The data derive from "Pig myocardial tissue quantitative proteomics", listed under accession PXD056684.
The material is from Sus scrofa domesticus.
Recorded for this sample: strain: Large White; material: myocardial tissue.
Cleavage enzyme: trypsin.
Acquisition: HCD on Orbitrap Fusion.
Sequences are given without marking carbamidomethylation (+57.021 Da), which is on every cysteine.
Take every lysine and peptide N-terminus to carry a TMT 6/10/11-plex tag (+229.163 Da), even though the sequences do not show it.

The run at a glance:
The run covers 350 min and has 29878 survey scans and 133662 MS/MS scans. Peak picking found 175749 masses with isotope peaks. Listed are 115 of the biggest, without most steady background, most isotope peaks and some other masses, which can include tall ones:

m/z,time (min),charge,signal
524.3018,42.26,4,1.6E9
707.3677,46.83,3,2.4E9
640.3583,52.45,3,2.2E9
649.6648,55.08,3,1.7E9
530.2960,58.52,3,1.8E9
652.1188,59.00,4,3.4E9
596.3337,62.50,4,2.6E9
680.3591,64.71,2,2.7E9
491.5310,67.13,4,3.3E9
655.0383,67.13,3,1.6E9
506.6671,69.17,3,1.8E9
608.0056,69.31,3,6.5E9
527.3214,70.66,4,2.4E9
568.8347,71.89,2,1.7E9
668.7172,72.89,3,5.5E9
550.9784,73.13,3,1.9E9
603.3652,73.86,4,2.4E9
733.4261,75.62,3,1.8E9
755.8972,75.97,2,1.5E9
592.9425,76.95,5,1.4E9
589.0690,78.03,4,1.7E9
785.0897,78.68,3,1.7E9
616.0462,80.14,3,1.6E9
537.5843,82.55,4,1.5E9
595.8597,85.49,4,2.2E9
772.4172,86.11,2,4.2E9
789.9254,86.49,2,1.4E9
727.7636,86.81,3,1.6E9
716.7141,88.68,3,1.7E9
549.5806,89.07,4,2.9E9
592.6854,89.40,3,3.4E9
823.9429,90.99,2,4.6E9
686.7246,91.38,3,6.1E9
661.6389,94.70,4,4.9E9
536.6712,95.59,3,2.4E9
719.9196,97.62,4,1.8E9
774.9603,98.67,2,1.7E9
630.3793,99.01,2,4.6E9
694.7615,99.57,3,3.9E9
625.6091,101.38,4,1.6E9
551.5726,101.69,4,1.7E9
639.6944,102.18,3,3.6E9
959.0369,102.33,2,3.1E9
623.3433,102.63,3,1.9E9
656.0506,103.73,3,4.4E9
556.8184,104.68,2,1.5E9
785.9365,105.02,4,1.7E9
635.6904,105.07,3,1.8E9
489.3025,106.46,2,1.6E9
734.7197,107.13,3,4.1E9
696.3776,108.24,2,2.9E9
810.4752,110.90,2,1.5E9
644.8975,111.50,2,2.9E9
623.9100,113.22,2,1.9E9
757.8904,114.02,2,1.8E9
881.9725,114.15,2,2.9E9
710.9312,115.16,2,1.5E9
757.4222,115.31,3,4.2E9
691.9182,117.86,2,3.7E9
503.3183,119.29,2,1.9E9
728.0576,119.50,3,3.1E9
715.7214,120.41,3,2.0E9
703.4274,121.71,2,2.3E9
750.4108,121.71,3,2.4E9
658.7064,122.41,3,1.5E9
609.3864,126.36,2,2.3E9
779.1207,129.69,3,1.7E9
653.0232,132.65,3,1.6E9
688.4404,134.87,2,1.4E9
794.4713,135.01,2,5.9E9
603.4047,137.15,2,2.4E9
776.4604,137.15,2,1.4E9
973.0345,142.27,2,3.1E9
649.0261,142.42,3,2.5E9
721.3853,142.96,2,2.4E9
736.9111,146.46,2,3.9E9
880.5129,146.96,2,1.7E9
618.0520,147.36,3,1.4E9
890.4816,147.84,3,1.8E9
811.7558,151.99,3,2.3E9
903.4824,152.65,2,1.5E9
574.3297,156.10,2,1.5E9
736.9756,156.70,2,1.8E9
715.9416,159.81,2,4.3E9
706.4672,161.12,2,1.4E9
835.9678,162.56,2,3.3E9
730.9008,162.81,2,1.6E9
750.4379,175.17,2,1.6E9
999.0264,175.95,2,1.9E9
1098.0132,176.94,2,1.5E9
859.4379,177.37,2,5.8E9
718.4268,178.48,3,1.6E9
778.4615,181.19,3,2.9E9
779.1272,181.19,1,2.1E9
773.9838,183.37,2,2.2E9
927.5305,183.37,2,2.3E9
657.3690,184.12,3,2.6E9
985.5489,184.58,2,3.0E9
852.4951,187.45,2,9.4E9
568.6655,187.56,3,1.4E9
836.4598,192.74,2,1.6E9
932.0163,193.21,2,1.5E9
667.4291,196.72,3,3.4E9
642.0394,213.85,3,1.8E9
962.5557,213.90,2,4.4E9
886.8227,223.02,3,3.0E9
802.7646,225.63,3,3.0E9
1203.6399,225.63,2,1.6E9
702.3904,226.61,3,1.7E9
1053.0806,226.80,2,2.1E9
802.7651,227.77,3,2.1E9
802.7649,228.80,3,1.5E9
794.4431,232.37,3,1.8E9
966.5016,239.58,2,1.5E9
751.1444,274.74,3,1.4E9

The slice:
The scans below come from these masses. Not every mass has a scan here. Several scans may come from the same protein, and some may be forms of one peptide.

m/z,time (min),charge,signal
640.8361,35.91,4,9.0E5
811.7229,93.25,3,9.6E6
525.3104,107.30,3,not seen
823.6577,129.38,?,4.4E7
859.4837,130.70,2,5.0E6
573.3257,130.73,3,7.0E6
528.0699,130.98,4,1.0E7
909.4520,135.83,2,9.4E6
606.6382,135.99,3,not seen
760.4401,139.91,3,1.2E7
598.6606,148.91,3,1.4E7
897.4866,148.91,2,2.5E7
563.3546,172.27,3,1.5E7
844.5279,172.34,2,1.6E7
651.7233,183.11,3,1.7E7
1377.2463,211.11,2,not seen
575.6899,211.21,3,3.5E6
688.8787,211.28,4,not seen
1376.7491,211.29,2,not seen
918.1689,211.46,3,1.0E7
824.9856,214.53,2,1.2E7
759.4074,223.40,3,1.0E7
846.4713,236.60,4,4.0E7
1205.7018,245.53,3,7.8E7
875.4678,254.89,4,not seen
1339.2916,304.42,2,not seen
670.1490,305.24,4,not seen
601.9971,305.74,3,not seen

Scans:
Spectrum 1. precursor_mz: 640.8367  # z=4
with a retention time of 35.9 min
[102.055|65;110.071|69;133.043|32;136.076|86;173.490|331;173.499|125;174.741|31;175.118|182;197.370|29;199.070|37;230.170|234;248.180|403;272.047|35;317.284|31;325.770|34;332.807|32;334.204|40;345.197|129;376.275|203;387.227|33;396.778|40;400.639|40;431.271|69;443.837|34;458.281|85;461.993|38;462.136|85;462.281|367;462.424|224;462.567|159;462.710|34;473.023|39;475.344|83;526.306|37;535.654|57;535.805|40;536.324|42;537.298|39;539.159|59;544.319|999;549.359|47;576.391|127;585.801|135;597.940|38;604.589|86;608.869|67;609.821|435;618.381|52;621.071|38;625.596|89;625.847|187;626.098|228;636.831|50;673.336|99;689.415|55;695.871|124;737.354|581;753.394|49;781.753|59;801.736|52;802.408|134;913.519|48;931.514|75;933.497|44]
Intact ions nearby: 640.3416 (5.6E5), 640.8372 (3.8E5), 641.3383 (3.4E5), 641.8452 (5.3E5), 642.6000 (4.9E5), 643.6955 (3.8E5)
Interpretation: DLPNRTEDTSDPEKTVER
Confidence: good, 90%
Close rivals: none
From: Ryanodine receptor 2 (A0A4X1UPM2)
Explained peaks: immonium E (102.055), y1 (175.118), cleaved tag (230.170), b1 (345.197), y5(2+) (431.271), b2 (458.281), y7-NH3(2+) (535.805), y7(2+) (544.319), b8(2+) (585.801), y9-NH3(2+) (636.831), y10(2+) (695.871), b11(2+) (737.354), int. PEKTVE (913.519)

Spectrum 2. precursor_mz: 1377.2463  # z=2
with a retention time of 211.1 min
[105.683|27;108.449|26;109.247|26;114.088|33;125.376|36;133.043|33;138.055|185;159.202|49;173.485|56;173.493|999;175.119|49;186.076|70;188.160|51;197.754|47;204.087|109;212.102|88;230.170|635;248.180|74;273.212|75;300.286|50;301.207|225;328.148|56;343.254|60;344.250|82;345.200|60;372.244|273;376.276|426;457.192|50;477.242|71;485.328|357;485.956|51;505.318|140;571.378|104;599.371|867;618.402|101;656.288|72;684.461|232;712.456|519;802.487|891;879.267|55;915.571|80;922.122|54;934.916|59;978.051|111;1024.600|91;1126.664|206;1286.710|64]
Interpretation: AALNLPTNVEDVCPNIPSLEK picked at isotope +1
Confidence: firm, 98%
Close rivals: none
From: Ryanodine receptor 2 (A0A4X1UPM2)
Explained peaks: immonium C(cam) (133.043), int. PN (212.102), cleaved tag (230.170), a1 (273.212), b1 (301.207), a2 (344.250), b2 (372.244), y1 (376.276), b3 (485.328), y2 (505.318), a4 (571.378), b4 (599.371), y3 (618.402), int. PTNVED (656.288), a5 (684.461), b5 (712.456), y5 (802.487), y6 (915.571), b8 (1024.600), y8 (1126.664)

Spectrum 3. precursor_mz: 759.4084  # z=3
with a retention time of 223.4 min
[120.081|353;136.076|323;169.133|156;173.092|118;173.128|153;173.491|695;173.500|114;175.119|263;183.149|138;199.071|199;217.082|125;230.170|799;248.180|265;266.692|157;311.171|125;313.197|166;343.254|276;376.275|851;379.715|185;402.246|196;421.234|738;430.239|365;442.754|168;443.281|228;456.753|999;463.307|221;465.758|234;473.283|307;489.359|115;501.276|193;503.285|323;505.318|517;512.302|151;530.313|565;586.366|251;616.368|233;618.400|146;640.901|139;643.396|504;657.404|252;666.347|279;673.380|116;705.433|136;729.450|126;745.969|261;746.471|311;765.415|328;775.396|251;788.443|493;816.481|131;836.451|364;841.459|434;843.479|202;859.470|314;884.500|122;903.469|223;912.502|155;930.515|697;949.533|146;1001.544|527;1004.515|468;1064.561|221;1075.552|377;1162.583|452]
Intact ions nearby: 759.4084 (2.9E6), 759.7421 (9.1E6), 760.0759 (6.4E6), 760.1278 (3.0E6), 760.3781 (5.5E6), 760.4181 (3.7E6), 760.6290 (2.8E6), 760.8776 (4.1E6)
Interpretation: AAASLDTAALSATDMALALNR
Confidence: firm, 99%
Close rivals: none
From: Ryanodine receptor 2 (A0A4X1UPM2)
Explained peaks: y1 (175.119), cleaved tag (230.170), y3 (402.246), b3 (443.281), y4 (473.283), b4-H2O (512.302), b4 (530.313), y5 (586.366), b5 (643.396), y6 (657.404), y7 (788.443), b7-H2O (841.459), b7 (859.470), y8 (903.469), b8-H2O (912.502), b8 (930.515), b9 (1001.544), y9 (1004.515), y10 (1075.552), y11 (1162.583)

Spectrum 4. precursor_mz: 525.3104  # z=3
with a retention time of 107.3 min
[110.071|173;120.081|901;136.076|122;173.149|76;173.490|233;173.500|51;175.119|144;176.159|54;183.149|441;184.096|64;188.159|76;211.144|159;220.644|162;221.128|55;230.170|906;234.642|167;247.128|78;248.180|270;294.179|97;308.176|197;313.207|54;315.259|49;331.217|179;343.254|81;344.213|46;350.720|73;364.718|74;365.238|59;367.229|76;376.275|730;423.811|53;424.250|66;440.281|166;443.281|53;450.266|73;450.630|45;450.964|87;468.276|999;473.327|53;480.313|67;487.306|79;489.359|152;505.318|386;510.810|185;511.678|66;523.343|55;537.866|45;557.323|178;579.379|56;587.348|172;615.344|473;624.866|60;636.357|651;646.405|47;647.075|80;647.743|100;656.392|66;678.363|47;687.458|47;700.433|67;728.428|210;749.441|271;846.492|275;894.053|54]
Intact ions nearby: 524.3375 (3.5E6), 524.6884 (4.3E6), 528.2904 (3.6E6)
Interpretation: THFLPLMEK
Confidence: firm, 99%
Close rivals: none
From: Ryanodine receptor 2 (A0A4X1UPM2)
Explained peaks: immonium H (110.071), immonium F (120.081), int. LP-CO (183.149), int. LP (211.144), cleaved tag (230.170), b2(2+) (234.642), b3(2+) (308.176), b1 (331.217), b4(2+) (364.718), y1 (376.275), a2 (440.281), b2-H2O (450.266), b2 (468.276), y2-H2O (487.306), y2 (505.318), a3 (587.348), b3 (615.344), y3 (636.357), a4 (700.433), b4 (728.428), y4 (749.441), y5 (846.492)

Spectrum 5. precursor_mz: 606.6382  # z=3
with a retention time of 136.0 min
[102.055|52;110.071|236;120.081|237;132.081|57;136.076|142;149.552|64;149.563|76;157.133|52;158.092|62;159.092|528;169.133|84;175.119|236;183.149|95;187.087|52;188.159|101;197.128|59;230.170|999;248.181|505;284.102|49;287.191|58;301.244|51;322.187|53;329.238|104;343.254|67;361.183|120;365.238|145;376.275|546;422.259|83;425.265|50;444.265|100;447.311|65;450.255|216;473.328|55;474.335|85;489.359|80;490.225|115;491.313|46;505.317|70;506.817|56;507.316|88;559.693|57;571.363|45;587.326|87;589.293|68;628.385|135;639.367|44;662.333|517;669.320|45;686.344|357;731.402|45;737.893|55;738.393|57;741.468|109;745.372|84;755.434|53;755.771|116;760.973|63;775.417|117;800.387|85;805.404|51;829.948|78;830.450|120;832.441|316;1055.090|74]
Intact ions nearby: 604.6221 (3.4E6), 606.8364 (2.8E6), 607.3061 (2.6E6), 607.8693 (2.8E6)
Interpretation: GYPDIGWNPVEGER
Confidence: firm, 99%
Close rivals: none
From: Ryanodine receptor 2 (A0A4X1UPM2)
Explained peaks: immonium E (102.055), immonium Y (136.076), y1-NH3 (158.092), immonium W (159.092), y1 (175.119), cleaved tag (230.170), b1 (287.191), y3 (361.183), a2 (422.259), b2 (450.255), y4 (490.225), y5 (589.293), b4 (662.333), y6-NH3 (669.320), y6 (686.344), b5 (775.417), y7 (800.387), b6 (832.441)

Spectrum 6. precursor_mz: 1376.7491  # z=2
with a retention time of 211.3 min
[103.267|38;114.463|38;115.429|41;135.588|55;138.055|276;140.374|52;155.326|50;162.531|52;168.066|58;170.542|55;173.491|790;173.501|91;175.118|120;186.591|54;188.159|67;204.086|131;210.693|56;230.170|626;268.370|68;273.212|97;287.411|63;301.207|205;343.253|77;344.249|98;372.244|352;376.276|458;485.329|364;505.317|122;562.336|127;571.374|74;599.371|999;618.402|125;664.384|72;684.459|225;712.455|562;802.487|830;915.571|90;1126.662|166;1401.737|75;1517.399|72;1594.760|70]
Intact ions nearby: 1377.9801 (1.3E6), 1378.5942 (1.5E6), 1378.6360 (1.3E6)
Interpretation: AALNLPTNVEDVCPNIPSLEK
Confidence: firm, 99%
Close rivals: none
From: Ryanodine receptor 2 (A0A4X1UPM2)
Explained peaks: cleaved tag (230.170), a1 (273.212), b1 (301.207), a2 (344.249), b2 (372.244), y1 (376.276), b3 (485.329), y2 (505.317), a4 (571.374), b4 (599.371), y3 (618.402), a5 (684.459), b5 (712.455), y5 (802.487), y6 (915.571), y8 (1126.662)

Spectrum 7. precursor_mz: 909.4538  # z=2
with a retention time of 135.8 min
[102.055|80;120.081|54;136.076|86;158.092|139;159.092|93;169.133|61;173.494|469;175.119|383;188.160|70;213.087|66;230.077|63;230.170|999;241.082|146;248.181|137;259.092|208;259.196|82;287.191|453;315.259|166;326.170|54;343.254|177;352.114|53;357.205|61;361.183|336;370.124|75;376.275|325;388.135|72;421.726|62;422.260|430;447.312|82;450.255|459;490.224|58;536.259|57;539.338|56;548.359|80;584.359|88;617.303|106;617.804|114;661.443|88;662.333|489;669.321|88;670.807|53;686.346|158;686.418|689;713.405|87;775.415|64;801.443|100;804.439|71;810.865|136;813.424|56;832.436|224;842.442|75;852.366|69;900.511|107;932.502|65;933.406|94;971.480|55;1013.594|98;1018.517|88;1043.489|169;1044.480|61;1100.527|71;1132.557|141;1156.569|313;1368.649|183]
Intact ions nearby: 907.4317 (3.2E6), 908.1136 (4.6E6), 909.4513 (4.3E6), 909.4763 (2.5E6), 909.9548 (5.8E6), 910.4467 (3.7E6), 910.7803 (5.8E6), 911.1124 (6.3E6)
Same neutral mass as scan 5, in a different charge state and at about the same time. Recurring here: that scan's b2, b4, b5, b6, y1, y3, y4 and y6.
Interpretation: GYPDIGWNPVEGER
Confidence: firm, 99%
Close rivals: none
From: Ryanodine receptor 2 (A0A4X1UPM2)
Explained peaks: immonium E (102.055), immonium Y (136.076), y1-NH3 (158.092), immonium W (159.092), y1 (175.119), int. PD (213.087), cleaved tag (230.170), a1 (259.196), b1 (287.191), int. PDI (326.170), y3 (361.183), a2 (422.260), b2 (450.255), y4 (490.224), b4 (662.333), y6-NH3 (669.321), y6 (686.346), b5 (775.415), a6 (804.439), b6 (832.436), b7 (1018.517), y9 (1043.489), b8 (1132.557), y10 (1156.569), y12 (1368.649)

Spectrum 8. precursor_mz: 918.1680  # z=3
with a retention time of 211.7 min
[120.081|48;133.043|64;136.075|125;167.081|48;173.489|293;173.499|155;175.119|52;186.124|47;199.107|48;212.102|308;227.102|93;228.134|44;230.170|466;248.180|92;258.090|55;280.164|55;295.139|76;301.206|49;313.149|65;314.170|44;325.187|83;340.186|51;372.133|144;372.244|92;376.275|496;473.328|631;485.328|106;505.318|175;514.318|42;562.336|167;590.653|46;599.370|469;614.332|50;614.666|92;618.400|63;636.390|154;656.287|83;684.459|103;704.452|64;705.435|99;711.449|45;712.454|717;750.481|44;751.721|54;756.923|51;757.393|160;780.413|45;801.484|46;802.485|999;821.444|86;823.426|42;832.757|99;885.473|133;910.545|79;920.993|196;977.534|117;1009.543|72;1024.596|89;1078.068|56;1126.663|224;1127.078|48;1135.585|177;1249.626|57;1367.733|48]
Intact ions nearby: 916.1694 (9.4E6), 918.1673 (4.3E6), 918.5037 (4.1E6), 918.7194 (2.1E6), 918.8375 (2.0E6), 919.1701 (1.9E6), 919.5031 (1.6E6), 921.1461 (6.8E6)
Same neutral mass as scan 6, at another charge and at about the same time. Recurring here: that scan's b3, b4, b5, y1, y2, y3, y5 and y8.
Interpretation: AALNLPTNVEDVCPNIPSLEK
Confidence: firm, 99%
Close rivals: none
From: Ryanodine receptor 2 (A0A4X1UPM2)
Explained peaks: immonium C(cam) (133.043), int. PT (199.107), int. PN (212.102), int. LN (228.134), cleaved tag (230.170), int. CP (258.090), int. PTN-H2O (295.139), b1 (301.206), int. PTN (313.149), int. NLP (325.187), int. CPN (372.133), b2 (372.244), y1 (376.275), b3 (485.328), y2 (505.318), b4 (599.370), y3 (618.400), int. PTNVED (656.287), a5 (684.459), y4 (705.435), b5 (712.454), y5 (802.485), b7 (910.545), b8 (1024.596), y8 (1126.663), b11 (1367.733)

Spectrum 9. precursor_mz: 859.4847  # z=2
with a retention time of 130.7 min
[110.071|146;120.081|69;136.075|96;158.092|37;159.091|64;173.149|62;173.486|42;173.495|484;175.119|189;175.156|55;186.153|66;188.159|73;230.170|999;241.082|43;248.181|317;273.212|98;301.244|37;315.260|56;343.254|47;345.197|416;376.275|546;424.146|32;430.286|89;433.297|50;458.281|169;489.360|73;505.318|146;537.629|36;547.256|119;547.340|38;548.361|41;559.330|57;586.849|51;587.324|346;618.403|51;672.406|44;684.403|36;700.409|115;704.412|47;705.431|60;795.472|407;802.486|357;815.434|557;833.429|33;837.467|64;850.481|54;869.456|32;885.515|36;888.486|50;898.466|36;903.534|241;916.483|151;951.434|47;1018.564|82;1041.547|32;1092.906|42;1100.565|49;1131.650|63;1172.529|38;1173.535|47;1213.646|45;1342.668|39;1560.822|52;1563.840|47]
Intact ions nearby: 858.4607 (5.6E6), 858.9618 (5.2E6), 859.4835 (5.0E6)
Interpretation: DLELDTPSIEK
Confidence: firm, 99%
Close rivals: none
From: Ryanodine receptor 2 (A0A4X1UPM2)
Explained peaks: cleaved tag (230.170), b1 (345.197), y1 (376.275), a2 (430.286), b2 (458.281), y2 (505.318), a3 (559.330), b3 (587.324), y3 (618.403), b4 (700.409), y4 (705.431), y5 (802.486), b5 (815.434), prec-H2O(2+) (850.481), y6-H2O (885.515), a6 (888.486), b6-H2O (898.466), y6 (903.534), b6 (916.483), y7 (1018.564), b8 (1100.565), y8 (1131.650), b9 (1213.646)

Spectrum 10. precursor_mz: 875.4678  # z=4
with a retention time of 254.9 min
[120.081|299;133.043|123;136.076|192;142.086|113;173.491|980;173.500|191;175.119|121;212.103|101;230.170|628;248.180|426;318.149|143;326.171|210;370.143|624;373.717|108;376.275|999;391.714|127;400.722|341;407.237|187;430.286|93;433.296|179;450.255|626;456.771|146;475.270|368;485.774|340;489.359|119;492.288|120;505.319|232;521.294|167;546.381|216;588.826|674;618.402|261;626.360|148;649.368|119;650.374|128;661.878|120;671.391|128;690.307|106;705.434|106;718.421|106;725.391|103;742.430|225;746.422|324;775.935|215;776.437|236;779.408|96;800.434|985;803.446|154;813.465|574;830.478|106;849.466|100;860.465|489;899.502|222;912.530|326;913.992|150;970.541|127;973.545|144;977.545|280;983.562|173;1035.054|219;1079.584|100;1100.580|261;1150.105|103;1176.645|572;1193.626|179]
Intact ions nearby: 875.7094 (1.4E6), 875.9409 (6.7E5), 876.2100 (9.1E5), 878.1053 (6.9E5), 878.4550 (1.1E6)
Interpretation: GSTPLDVAAASVMDNNELALALREPDLEK picked at isotope +1
Confidence: firm, 99%
Close rivals: none
From: Ryanodine receptor 2 (A0A4X1UPM2)
Explained peaks: cleaved tag (230.170), int. SVM (318.149), int. PLD (326.171), y1 (376.275), b3 (475.270), y2 (505.319), y3 (618.402), y9(2+) (650.374), y11(2+) (742.430), b6 (800.434), y5 (830.478), b7 (899.502), b8 (970.541), y15(2+) (977.545), y16(2+) (1035.054), y17(2+) (1100.580), y18(2+) (1150.105), y19(2+) (1193.626)

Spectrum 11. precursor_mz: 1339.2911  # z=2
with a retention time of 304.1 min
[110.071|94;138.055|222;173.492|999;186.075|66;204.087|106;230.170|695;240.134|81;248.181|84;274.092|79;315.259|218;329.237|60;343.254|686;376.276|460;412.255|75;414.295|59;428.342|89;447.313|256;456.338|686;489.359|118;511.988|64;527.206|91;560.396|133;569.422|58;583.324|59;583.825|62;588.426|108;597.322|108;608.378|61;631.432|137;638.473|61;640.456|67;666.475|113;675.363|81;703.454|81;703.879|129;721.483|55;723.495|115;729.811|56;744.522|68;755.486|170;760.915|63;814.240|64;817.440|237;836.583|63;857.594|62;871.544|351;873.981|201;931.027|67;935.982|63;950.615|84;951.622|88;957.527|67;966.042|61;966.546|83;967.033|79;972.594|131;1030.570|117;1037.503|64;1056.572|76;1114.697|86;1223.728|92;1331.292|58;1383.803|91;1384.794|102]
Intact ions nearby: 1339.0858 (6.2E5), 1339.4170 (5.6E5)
Interpretation: LLPIGLNICAPGDQELIALAK
Confidence: firm, 99%
Close rivals: none
From: Ryanodine receptor 2 (A0A4X1UPM2)
Explained peaks: cleaved tag (230.170), a1 (315.259), b1 (343.254), y1 (376.276), a2 (428.342), y2 (447.313), b2 (456.338), int. PGDQE (527.206), y3 (560.396), int. PIGLNI (608.378), y4 (631.432), b4 (666.475), b5 (723.495), y5 (744.522), b6 (836.583), y6 (857.594), b7 (950.615), b7 13C (951.622), y8 (1114.697), b9 (1223.728), y11 (1383.803)

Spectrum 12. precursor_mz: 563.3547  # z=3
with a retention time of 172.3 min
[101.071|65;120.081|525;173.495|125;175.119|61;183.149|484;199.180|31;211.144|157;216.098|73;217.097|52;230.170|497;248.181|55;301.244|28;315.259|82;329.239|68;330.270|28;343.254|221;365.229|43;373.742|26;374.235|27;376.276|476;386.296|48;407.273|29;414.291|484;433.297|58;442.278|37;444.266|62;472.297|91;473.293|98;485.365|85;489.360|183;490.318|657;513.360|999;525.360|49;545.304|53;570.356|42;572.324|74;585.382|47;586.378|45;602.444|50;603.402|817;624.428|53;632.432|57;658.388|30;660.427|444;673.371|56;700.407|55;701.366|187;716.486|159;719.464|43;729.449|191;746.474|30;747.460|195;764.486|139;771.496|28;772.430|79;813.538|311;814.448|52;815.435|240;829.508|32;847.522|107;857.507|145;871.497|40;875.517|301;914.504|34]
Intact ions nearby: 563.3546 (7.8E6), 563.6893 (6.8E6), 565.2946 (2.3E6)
Interpretation: LAVFSQPIINK
Confidence: firm, 99%
Close rivals: none
From: Ryanodine receptor 2 (A0A4X1UPM2)
Explained peaks: immonium Q (101.071), immonium F (120.081), int. PI-CO (183.149), int. PI (211.144), int. SQ (216.098), cleaved tag (230.170), a1 (315.259), b1 (343.254), y1 (376.276), a2 (386.296), y5(2+) (407.273), b2 (414.291), y2-NH3 (473.293), a3 (485.365), y2 (490.318), b3 (513.360), y3-NH3 (586.378), y3 (603.402), a4 (632.432), b4 (660.427), y4 (716.486), a5 (719.464), b5-H2O (729.449), b5 (747.460), y5 (813.538), a6 (847.522), b6-H2O (857.507), b6 (875.517)
Likely co-fragmented peptide: VDQEIVNIIQER (3+), giving y1 (175.119), b2 (444.266), y4 (545.304), b3 (572.324), y5 (658.388), b4 (701.366), y6 (772.430), b5 (814.448), y7 (871.497)

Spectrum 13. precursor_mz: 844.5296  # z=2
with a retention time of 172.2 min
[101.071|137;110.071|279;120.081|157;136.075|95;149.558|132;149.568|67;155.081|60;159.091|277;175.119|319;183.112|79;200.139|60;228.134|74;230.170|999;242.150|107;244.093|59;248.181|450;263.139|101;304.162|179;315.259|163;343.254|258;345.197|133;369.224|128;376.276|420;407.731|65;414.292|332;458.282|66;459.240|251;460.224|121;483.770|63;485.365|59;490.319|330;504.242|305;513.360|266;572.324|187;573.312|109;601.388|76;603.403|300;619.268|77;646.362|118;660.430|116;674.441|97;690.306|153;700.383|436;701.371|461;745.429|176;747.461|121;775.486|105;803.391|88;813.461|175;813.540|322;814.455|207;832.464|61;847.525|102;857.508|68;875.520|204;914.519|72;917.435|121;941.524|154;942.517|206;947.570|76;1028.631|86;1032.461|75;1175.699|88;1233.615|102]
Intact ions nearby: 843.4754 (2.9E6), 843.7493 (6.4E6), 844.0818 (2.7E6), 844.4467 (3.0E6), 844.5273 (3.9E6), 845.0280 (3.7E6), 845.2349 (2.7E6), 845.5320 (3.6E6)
The same neutral mass as scan 12, in a different charge state and at about the same time. Shared peaks include scan 12's b3, b4, b5, b6, y1, y2, y3 and y5.
Interpretation: LAVFSQPIINK
Confidence: firm, 99%
Close rivals: none
From: Ryanodine receptor 2 (A0A4X1UPM2)
Explained peaks: immonium Q (101.071), immonium F (120.081), cleaved tag (230.170), a1 (315.259), b1 (343.254), y1 (376.276), b2 (414.292), a3 (485.365), y2 (490.319), b3 (513.360), y3 (603.403), b4 (660.430), b5 (747.461), y5 (813.540), a6 (847.525), b6-H2O (857.508), b6 (875.520), y7 (1028.631), y8 (1175.699)
Likely co-fragmented peptide: NDLQLQVQAEQDNLADAEER (3+), giving y1 (175.119), y2 (304.162), b2 (459.240), y4 (504.242), b3 (572.324), y5 (619.268), y6 (690.306), b4 (700.383), y7 (803.391), y8 (917.435), b6 (941.524), y9 (1032.461)

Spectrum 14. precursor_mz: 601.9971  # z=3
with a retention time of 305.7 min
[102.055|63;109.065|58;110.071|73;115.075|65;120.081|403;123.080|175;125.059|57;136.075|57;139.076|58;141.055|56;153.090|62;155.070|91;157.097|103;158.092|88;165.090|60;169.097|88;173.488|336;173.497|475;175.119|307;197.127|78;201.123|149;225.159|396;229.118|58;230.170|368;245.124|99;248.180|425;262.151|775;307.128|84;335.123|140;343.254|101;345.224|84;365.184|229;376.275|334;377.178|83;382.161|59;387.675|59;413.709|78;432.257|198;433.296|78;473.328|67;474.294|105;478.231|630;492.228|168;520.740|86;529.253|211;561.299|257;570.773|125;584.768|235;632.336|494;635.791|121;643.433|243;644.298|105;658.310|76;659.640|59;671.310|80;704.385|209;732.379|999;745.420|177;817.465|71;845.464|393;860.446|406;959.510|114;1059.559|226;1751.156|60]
Interpretation: LMEEIVDLAESGIR
Confidence: firm, 99%
Close rivals: none
From: Ryanodine receptor 2 (A0A4X1UPM2)
Explained peaks: immonium E (102.055), y1-NH3 (158.092), y1 (175.119), cleaved tag (230.170), b1 (343.254), y3 (345.224), y4 (432.257), b2 (474.294), y5 (561.299), y6 (632.336), a4 (704.385), b4 (732.379), y7 (745.420), a5 (817.465), b5 (845.464), y8 (860.446), y9 (959.510), b7 (1059.559)

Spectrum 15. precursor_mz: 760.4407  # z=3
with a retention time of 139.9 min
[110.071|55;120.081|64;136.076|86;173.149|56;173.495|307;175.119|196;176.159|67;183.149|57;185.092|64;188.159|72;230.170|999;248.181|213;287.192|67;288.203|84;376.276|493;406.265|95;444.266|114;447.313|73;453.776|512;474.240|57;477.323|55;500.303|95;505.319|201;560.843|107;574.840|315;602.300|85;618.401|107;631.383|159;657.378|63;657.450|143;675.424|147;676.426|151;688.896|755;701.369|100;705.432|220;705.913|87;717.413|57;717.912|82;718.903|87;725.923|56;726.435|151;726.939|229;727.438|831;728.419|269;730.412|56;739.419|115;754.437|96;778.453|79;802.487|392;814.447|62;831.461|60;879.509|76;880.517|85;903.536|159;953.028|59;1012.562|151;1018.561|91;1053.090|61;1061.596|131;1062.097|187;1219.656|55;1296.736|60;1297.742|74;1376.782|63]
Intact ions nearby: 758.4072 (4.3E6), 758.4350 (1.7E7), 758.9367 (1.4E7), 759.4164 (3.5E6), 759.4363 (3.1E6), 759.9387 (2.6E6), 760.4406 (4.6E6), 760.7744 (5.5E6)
Compared with scan 9, this peptide measures about 561.35 Da heavier. The peaks in common include scan 9's y1, y2, y3, y4, y5, y6 and y7. Shifted by that mass: scan 9's b5 to 1376.782 (b8 here).
Interpretation: GFKDLELDTPSIEK
Confidence: firm, 99%
Close rivals: none
From: Ryanodine receptor 2 (A0A4X1UPM2)
Explained peaks: immonium F (120.081), cleaved tag (230.170), b1 (287.192), y1 (376.276), a2 (406.265), b4(2+) (453.776), y2 (505.319), b6(2+) (574.840), y3 (618.401), b7(2+) (631.383), b8(2+) (688.896), y4 (705.432), b9-H2O(2+) (730.412), b9(2+) (739.419), prec-H2O(3+) (754.437), y5 (802.487), b11(2+) (831.461), y6 (903.536), y7 (1018.561), b8 (1376.782)

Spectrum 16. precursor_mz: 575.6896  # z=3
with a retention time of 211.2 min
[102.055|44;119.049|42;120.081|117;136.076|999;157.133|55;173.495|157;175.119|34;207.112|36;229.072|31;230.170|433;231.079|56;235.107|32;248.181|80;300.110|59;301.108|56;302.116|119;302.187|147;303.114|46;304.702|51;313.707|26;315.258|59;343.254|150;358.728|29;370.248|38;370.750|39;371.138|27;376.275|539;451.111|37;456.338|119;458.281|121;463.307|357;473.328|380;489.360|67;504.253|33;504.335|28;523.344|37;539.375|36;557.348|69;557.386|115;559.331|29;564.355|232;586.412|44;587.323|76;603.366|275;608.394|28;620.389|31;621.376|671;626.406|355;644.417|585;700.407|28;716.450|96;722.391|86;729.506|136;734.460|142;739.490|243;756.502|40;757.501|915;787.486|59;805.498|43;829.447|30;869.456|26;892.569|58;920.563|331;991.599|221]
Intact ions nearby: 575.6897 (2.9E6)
Interpretation: ILTSLYALGTSK
Confidence: firm, 99%
Close rivals: none
From: Ryanodine receptor 2 (A0A4X1UPM2)
Explained peaks: immonium Y (136.076), int. YA-CO (207.112), cleaved tag (230.170), int. YA (235.107), y4-H2O(2+) (302.187), a1 (315.258), b1 (343.254), y5-H2O(2+) (358.728), y1 (376.275), b2 (456.338), y2 (463.307), b3-H2O (539.375), b3 (557.386), y3 (564.355), y4-H2O (603.366), y4 (621.376), b4-H2O (626.406), b4 (644.417), y5-H2O (716.450), a5 (729.506), y5 (734.460), b5-H2O (739.490), b5 (757.501), y6-H2O (787.486), y6 (805.498), a6 (892.569), b6 (920.563), b7 (991.599)

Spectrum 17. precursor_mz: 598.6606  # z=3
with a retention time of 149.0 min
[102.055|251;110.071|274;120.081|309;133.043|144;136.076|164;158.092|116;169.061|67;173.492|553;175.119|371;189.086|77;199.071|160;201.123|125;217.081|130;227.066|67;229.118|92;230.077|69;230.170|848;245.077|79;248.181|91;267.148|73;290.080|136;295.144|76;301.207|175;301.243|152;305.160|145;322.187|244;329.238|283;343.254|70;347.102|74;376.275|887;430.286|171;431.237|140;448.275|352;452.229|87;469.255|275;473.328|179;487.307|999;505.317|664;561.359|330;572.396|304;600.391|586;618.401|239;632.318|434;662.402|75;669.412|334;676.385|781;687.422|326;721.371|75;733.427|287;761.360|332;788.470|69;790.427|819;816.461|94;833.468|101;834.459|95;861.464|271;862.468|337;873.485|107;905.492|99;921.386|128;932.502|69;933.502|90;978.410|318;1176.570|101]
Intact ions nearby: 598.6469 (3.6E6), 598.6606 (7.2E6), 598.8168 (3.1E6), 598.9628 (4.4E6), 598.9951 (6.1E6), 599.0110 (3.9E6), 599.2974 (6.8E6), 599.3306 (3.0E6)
Interpretation: AFLDNAAEDLEK
Confidence: firm, 99%
Close rivals: none
From: Ryanodine receptor 2 (A0A4X1UPM2)
Explained peaks: immonium E (102.055), immonium F (120.081), int. LD-CO (201.123), int. ED-CO (217.081), int. ED-H2O (227.066), int. LD (229.118), int. DN (230.077), cleaved tag (230.170), int. ED (245.077), b1 (301.207), y1 (376.275), b2 (448.275), y2-H2O (487.307), y2 (505.317), b3 (561.359), y3-H2O (600.391), y3 (618.401), b4 (676.385), y4 (733.427), b5 (790.427), a6 (833.468), b6 (861.464), y5 (862.468), b7 (932.502), y6 (933.502), b9 (1176.570)
Likely co-fragmented peptide: VTGLSEGCEYFFR (3+), giving y1 (175.119), y2 (322.187), b2 (430.286), y3 (469.255), y4 (632.318), b5 (687.422), y5 (761.360), b6 (816.461), b7 (873.485), y6 (921.386), y7 (978.410)

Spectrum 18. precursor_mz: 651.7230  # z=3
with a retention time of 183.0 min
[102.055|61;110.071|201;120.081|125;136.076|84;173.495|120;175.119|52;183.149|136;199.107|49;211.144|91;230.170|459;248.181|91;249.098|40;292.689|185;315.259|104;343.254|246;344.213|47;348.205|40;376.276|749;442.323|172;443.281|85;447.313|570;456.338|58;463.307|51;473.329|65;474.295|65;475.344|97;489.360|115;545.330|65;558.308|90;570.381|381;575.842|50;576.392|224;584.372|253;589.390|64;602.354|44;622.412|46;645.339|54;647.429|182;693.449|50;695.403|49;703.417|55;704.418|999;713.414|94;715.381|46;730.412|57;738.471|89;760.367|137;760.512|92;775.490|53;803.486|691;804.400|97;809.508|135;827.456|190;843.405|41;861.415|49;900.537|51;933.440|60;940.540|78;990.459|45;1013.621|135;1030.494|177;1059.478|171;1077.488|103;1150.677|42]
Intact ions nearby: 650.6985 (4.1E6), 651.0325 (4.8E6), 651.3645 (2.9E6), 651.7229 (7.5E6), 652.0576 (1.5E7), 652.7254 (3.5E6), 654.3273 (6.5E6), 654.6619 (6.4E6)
Interpretation: LVFDVPLLNEHAK
Confidence: firm, 99%
Close rivals: none
From: Ryanodine receptor 2 (A0A4X1UPM2)
Explained peaks: immonium E (102.055), immonium H (110.071), immonium F (120.081), int. PL-CO (183.149), int. PL (211.144), cleaved tag (230.170), y3(2+) (292.689), a1 (315.259), b1 (343.254), y4-H2O(2+) (348.205), y1 (376.276), b2 (442.323), y2 (447.313), y8(2+) (575.842), y3 (584.372), b3 (589.390), y4-H2O (695.403), b4 (704.418), y4 (713.414), a5 (775.490), b5 (803.486), y5 (827.456), b6 (900.537), y6 (940.540), b7 (1013.621), y8 (1150.677)

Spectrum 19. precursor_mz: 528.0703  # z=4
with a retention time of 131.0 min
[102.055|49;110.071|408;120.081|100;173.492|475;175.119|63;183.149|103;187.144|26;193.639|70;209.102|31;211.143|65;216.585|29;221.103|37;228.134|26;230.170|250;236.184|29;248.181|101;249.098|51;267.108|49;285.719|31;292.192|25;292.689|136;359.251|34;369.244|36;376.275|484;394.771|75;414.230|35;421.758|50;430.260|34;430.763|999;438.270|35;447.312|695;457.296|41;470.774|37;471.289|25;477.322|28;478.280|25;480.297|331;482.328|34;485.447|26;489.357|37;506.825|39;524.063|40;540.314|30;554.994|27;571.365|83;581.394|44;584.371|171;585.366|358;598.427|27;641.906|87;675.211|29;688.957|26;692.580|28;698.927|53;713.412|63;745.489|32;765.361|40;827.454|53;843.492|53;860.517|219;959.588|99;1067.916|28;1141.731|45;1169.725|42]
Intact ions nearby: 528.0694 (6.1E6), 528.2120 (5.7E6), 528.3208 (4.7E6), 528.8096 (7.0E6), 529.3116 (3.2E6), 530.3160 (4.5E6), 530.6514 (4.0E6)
Compared with scan 18, the neutral mass is about 156.10 Da heavier. Shared peaks include that scan's y1, y2, y3, y3(2+), y4 and y5. Moved by the same mass: scan 18's b2 to 598.427 (b3 here), b3 to 745.489 (b4 here), b4 to 860.517 (b5 here), b5 to 959.588 (b6 here), b7 to 1169.725 (b8 here).
Interpretation: RLVFDVPLLNEHAK
Confidence: firm, 99%
Close rivals: none
From: Ryanodine receptor 2 (A0A4X1UPM2)
Explained peaks: immonium E (102.055), immonium H (110.071), immonium F (120.081), int. PL-CO (183.149), b1(2+) (193.639), int. HA (209.102), int. PL (211.143), int. LN (228.134), cleaved tag (230.170), int. EH-H2O (249.098), int. EH (267.108), y3(2+) (292.689), y1-NH3 (359.251), y1 (376.275), y5(2+) (414.230), b5-H2O(2+) (421.758), b5(2+) (430.763), int. PLLN (438.270), y2 (447.312), y6(2+) (470.774), b6-H2O(2+) (471.289), b6(2+) (480.297), b2-NH3 (482.328), b12(3+) (554.994), b3-NH3 (581.394), y3 (584.371), b8(2+) (585.366), b3 (598.427), b9(2+) (641.906), b10(2+) (698.927), y4 (713.412), b4 (745.489), y5 (827.454), b5-NH3 (843.492), b5 (860.517), b6 (959.588), a8 (1141.731), b8 (1169.725)

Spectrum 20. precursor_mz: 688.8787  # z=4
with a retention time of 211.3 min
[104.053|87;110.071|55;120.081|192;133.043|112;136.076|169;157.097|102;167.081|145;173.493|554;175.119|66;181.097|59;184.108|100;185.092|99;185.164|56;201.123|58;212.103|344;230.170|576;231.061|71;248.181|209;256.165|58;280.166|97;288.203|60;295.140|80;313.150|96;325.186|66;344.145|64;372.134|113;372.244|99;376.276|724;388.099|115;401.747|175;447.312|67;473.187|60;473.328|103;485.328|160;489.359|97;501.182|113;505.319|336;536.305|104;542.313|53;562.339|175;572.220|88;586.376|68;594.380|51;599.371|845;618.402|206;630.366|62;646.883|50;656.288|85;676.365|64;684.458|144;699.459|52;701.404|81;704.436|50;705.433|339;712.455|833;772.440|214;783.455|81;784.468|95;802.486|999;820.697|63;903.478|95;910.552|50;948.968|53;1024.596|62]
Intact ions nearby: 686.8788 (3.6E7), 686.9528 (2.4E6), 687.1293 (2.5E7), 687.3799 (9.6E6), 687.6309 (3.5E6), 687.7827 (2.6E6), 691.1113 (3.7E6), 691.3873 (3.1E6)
Same neutral mass as scan 6, in a different charge state and at about the same time. The peaks in common include scan 6's b2, b3, b4, b5, y1, y2, y3 and y5.
Interpretation: AALNLPTNVEDVCPNIPSLEK
Confidence: firm, 99%
Close rivals: none
From: Ryanodine receptor 2 (A0A4X1UPM2)
Explained peaks: immonium C(cam) (133.043), int. PS-CO (157.097), int. PS-H2O (167.081), int. PN-CO (184.108), int. PS (185.092), int. SL (201.123), int. PN (212.103), cleaved tag (230.170), int. PTN-H2O (295.140), int. PTN (313.150), int. NLP (325.186), int. VED (344.145), int. CPN (372.134), b2 (372.244), y1 (376.276), y5(2+) (401.747), b3 (485.328), y2 (505.319), b4 (599.371), y3 (618.402), int. PTNVED (656.288), a5 (684.458), y4 (705.433), b5 (712.455), y5-H2O (784.468), y5 (802.486), b7 (910.552), b8 (1024.596)

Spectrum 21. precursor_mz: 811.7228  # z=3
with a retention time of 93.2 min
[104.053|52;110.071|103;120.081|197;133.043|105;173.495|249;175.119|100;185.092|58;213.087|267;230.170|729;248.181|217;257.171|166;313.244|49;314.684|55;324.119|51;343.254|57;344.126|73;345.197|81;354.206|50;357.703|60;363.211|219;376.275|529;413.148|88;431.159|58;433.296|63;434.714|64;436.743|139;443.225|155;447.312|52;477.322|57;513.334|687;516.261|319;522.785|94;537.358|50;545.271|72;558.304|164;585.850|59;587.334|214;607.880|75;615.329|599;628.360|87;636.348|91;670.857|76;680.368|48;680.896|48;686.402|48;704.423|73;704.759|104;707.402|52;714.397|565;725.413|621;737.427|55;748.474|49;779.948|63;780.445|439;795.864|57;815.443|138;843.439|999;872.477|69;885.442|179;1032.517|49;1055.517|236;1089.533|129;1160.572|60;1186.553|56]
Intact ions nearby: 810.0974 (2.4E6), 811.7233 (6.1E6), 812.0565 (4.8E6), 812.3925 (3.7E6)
Interpretation: DGNVVEPDMSAGFCPDHK
Confidence: firm, 99%
Close rivals: none
From: Ryanodine receptor 2 (A0A4X1UPM2)
Explained peaks: immonium M (104.053), immonium H (110.071), immonium F (120.081), immonium C(cam) (133.043), int. PD-CO (185.092), int. PD (213.087), cleaved tag (230.170), y2(2+) (257.171), y3(2+) (314.684), int. PDM (344.126), b1 (345.197), y4-H2O(2+) (354.206), y4(2+) (363.211), y1 (376.275), int. PDMS (431.159), y5-NH3(2+) (434.714), y5(2+) (443.225), y2 (513.334), b3 (516.261), y7(2+) (545.271), a4 (587.334), b4 (615.329), y3 (628.360), a5 (686.402), y4-H2O (707.402), b5 (714.397), y4 (725.413), y12(2+) (795.864), a6 (815.443), b6 (843.439), y5 (885.442), y6 (1032.517), b8 (1055.517), y7 (1089.533), y8 (1160.572), b9 (1186.553)

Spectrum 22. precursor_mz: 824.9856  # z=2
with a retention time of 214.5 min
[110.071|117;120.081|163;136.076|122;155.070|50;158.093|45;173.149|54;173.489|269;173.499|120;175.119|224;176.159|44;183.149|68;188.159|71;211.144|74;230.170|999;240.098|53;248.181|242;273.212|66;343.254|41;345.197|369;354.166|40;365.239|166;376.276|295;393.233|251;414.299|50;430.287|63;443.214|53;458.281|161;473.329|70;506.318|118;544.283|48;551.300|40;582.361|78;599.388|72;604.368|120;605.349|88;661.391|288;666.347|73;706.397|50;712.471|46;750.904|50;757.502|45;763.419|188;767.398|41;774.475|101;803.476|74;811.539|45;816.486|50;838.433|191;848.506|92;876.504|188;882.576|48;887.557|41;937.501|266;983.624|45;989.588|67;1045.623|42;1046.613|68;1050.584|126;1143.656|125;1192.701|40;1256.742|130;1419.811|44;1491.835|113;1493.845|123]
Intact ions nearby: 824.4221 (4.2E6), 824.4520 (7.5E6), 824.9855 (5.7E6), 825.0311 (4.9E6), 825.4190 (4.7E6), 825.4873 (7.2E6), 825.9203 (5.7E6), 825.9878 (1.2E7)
Interpretation: YLCTAVLPLLTR
Confidence: firm, 99%
Close rivals: none
From: Ryanodine receptor 2 (A0A4X1UPM2)
Explained peaks: immonium Y (136.076), y1-NH3 (158.093), y1 (175.119), cleaved tag (230.170), a1 (365.239), b1 (393.233), b2 (506.318), y5-NH3 (582.361), y5 (599.388), b3 (666.347), y6 (712.471), b4 (767.398), y7 (811.539), b5 (838.433), y8 (882.576), b6 (937.501), y9 (983.624), b7 (1050.584), y10 (1143.656), y11 (1256.742)
Likely co-fragmented peptide: DIFTGLIGPMK (2+), giving y1 (376.276), b2 (458.281), y3 (604.368), b3 (605.349), y4 (661.391), b4 (706.397), b5 (763.419), y5 (774.475), b6 (876.504), y6 (887.557), b7 (989.588), y8 (1045.623), b8 (1046.613), y9 (1192.701)

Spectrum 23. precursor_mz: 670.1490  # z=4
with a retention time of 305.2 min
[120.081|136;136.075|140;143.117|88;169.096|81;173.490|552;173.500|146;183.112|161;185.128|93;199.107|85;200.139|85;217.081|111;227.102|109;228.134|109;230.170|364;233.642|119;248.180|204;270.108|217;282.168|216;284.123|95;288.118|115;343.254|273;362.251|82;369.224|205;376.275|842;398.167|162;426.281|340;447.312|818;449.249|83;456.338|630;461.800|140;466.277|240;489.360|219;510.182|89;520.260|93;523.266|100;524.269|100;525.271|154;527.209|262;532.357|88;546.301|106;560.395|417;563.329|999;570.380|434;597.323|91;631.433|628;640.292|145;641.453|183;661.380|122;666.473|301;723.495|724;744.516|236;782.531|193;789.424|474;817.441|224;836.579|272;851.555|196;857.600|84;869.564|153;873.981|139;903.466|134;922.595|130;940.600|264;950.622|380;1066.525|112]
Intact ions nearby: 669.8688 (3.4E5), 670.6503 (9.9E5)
The same neutral mass as scan 11, at another charge. Shared peaks include scan 11's b6, b7, y1, y2, y3, y4, y5 and y6.
Interpretation: LLPIGLNICAPGDQELIALAK
Confidence: firm, 99%
Close rivals: none
From: Ryanodine receptor 2 (A0A4X1UPM2)
Explained peaks: cleaved tag (230.170), int. PGD (270.108), b1 (343.254), y1 (376.275), int. PGDQ (398.167), y2 (447.312), b2 (456.338), int. PGDQE (527.209), y3 (560.395), y4 (631.433), int. PGDQEL (640.292), b4 (666.473), b5 (723.495), y5 (744.516), b6 (836.579), y6 (857.600), b7 (950.622)
Likely co-fragmented peptide: ILGGVISAISEAAAQYNPEPPPPR (4+), giving y3 (369.224), y4 (466.277), y5 (563.329), b4 (570.380), b6 (782.531), y7 (789.424), b7 (869.564), y8 (903.466), b8 (940.600), y9 (1066.525)

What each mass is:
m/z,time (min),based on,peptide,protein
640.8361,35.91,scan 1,DLPNRTEDTSDPEKTVER,Ryanodine receptor 2 (A0A4X1UPM2)
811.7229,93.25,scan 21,DGNVVEPDMSAGFCPDHK,Ryanodine receptor 2 (A0A4X1UPM2)
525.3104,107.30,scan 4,THFLPLMEK,Ryanodine receptor 2 (A0A4X1UPM2)
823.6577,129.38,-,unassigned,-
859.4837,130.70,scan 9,DLELDTPSIEK,Ryanodine receptor 2 (A0A4X1UPM2)
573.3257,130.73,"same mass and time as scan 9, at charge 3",DLELDTPSIEK,Ryanodine receptor 2 (A0A4X1UPM2)
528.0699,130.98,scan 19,RLVFDVPLLNEHAK,Ryanodine receptor 2 (A0A4X1UPM2)
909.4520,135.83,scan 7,GYPDIGWNPVEGER,Ryanodine receptor 2 (A0A4X1UPM2)
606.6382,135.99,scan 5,GYPDIGWNPVEGER,Ryanodine receptor 2 (A0A4X1UPM2)
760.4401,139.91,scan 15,GFKDLELDTPSIEK,Ryanodine receptor 2 (A0A4X1UPM2)
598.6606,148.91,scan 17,AFLDNAAEDLEK,Ryanodine receptor 2 (A0A4X1UPM2)
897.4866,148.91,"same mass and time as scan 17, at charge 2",AFLDNAAEDLEK,Ryanodine receptor 2 (A0A4X1UPM2)
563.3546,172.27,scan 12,LAVFSQPIINK,Ryanodine receptor 2 (A0A4X1UPM2)
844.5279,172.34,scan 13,LAVFSQPIINK,Ryanodine receptor 2 (A0A4X1UPM2)
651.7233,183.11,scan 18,LVFDVPLLNEHAK,Ryanodine receptor 2 (A0A4X1UPM2)
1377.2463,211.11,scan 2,AALNLPTNVEDVCPNIPSLEK picked at isotope +1,Ryanodine receptor 2 (A0A4X1UPM2)
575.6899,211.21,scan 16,ILTSLYALGTSK,Ryanodine receptor 2 (A0A4X1UPM2)
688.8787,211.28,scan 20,AALNLPTNVEDVCPNIPSLEK,Ryanodine receptor 2 (A0A4X1UPM2)
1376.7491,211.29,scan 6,AALNLPTNVEDVCPNIPSLEK,Ryanodine receptor 2 (A0A4X1UPM2)
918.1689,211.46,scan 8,AALNLPTNVEDVCPNIPSLEK,Ryanodine receptor 2 (A0A4X1UPM2)
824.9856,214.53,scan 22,YLCTAVLPLLTR,Ryanodine receptor 2 (A0A4X1UPM2)
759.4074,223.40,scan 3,AAASLDTAALSATDMALALNR,Ryanodine receptor 2 (A0A4X1UPM2)
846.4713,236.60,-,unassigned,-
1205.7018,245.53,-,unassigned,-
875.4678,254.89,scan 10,GSTPLDVAAASVMDNNELALALREPDLEK picked at isotope +1,Ryanodine receptor 2 (A0A4X1UPM2)
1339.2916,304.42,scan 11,LLPIGLNICAPGDQELIALAK,Ryanodine receptor 2 (A0A4X1UPM2)
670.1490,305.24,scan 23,LLPIGLNICAPGDQELIALAK,Ryanodine receptor 2 (A0A4X1UPM2)
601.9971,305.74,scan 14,LMEEIVDLAESGIR,Ryanodine receptor 2 (A0A4X1UPM2)

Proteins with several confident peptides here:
- Scans 1, 2, 3, 4, 5, 6, 7, 8, 9, 10, 11, 12, 13, 14, 15, 16, 17, 18, 19, 20, 21, 22 and 23: 17 peptides of Ryanodine receptor 2 (A0A4X1UPM2). These scans cover residues 2237-2265, 2285-2298, 2449-2466, 2499-2531, 2592-2605, 2907-2920, 3060-3071, 3134-3145, 3194-3228, 3300-3310, 3318-3326, 3474-3494 and 3534-3551 of its 4967 residues.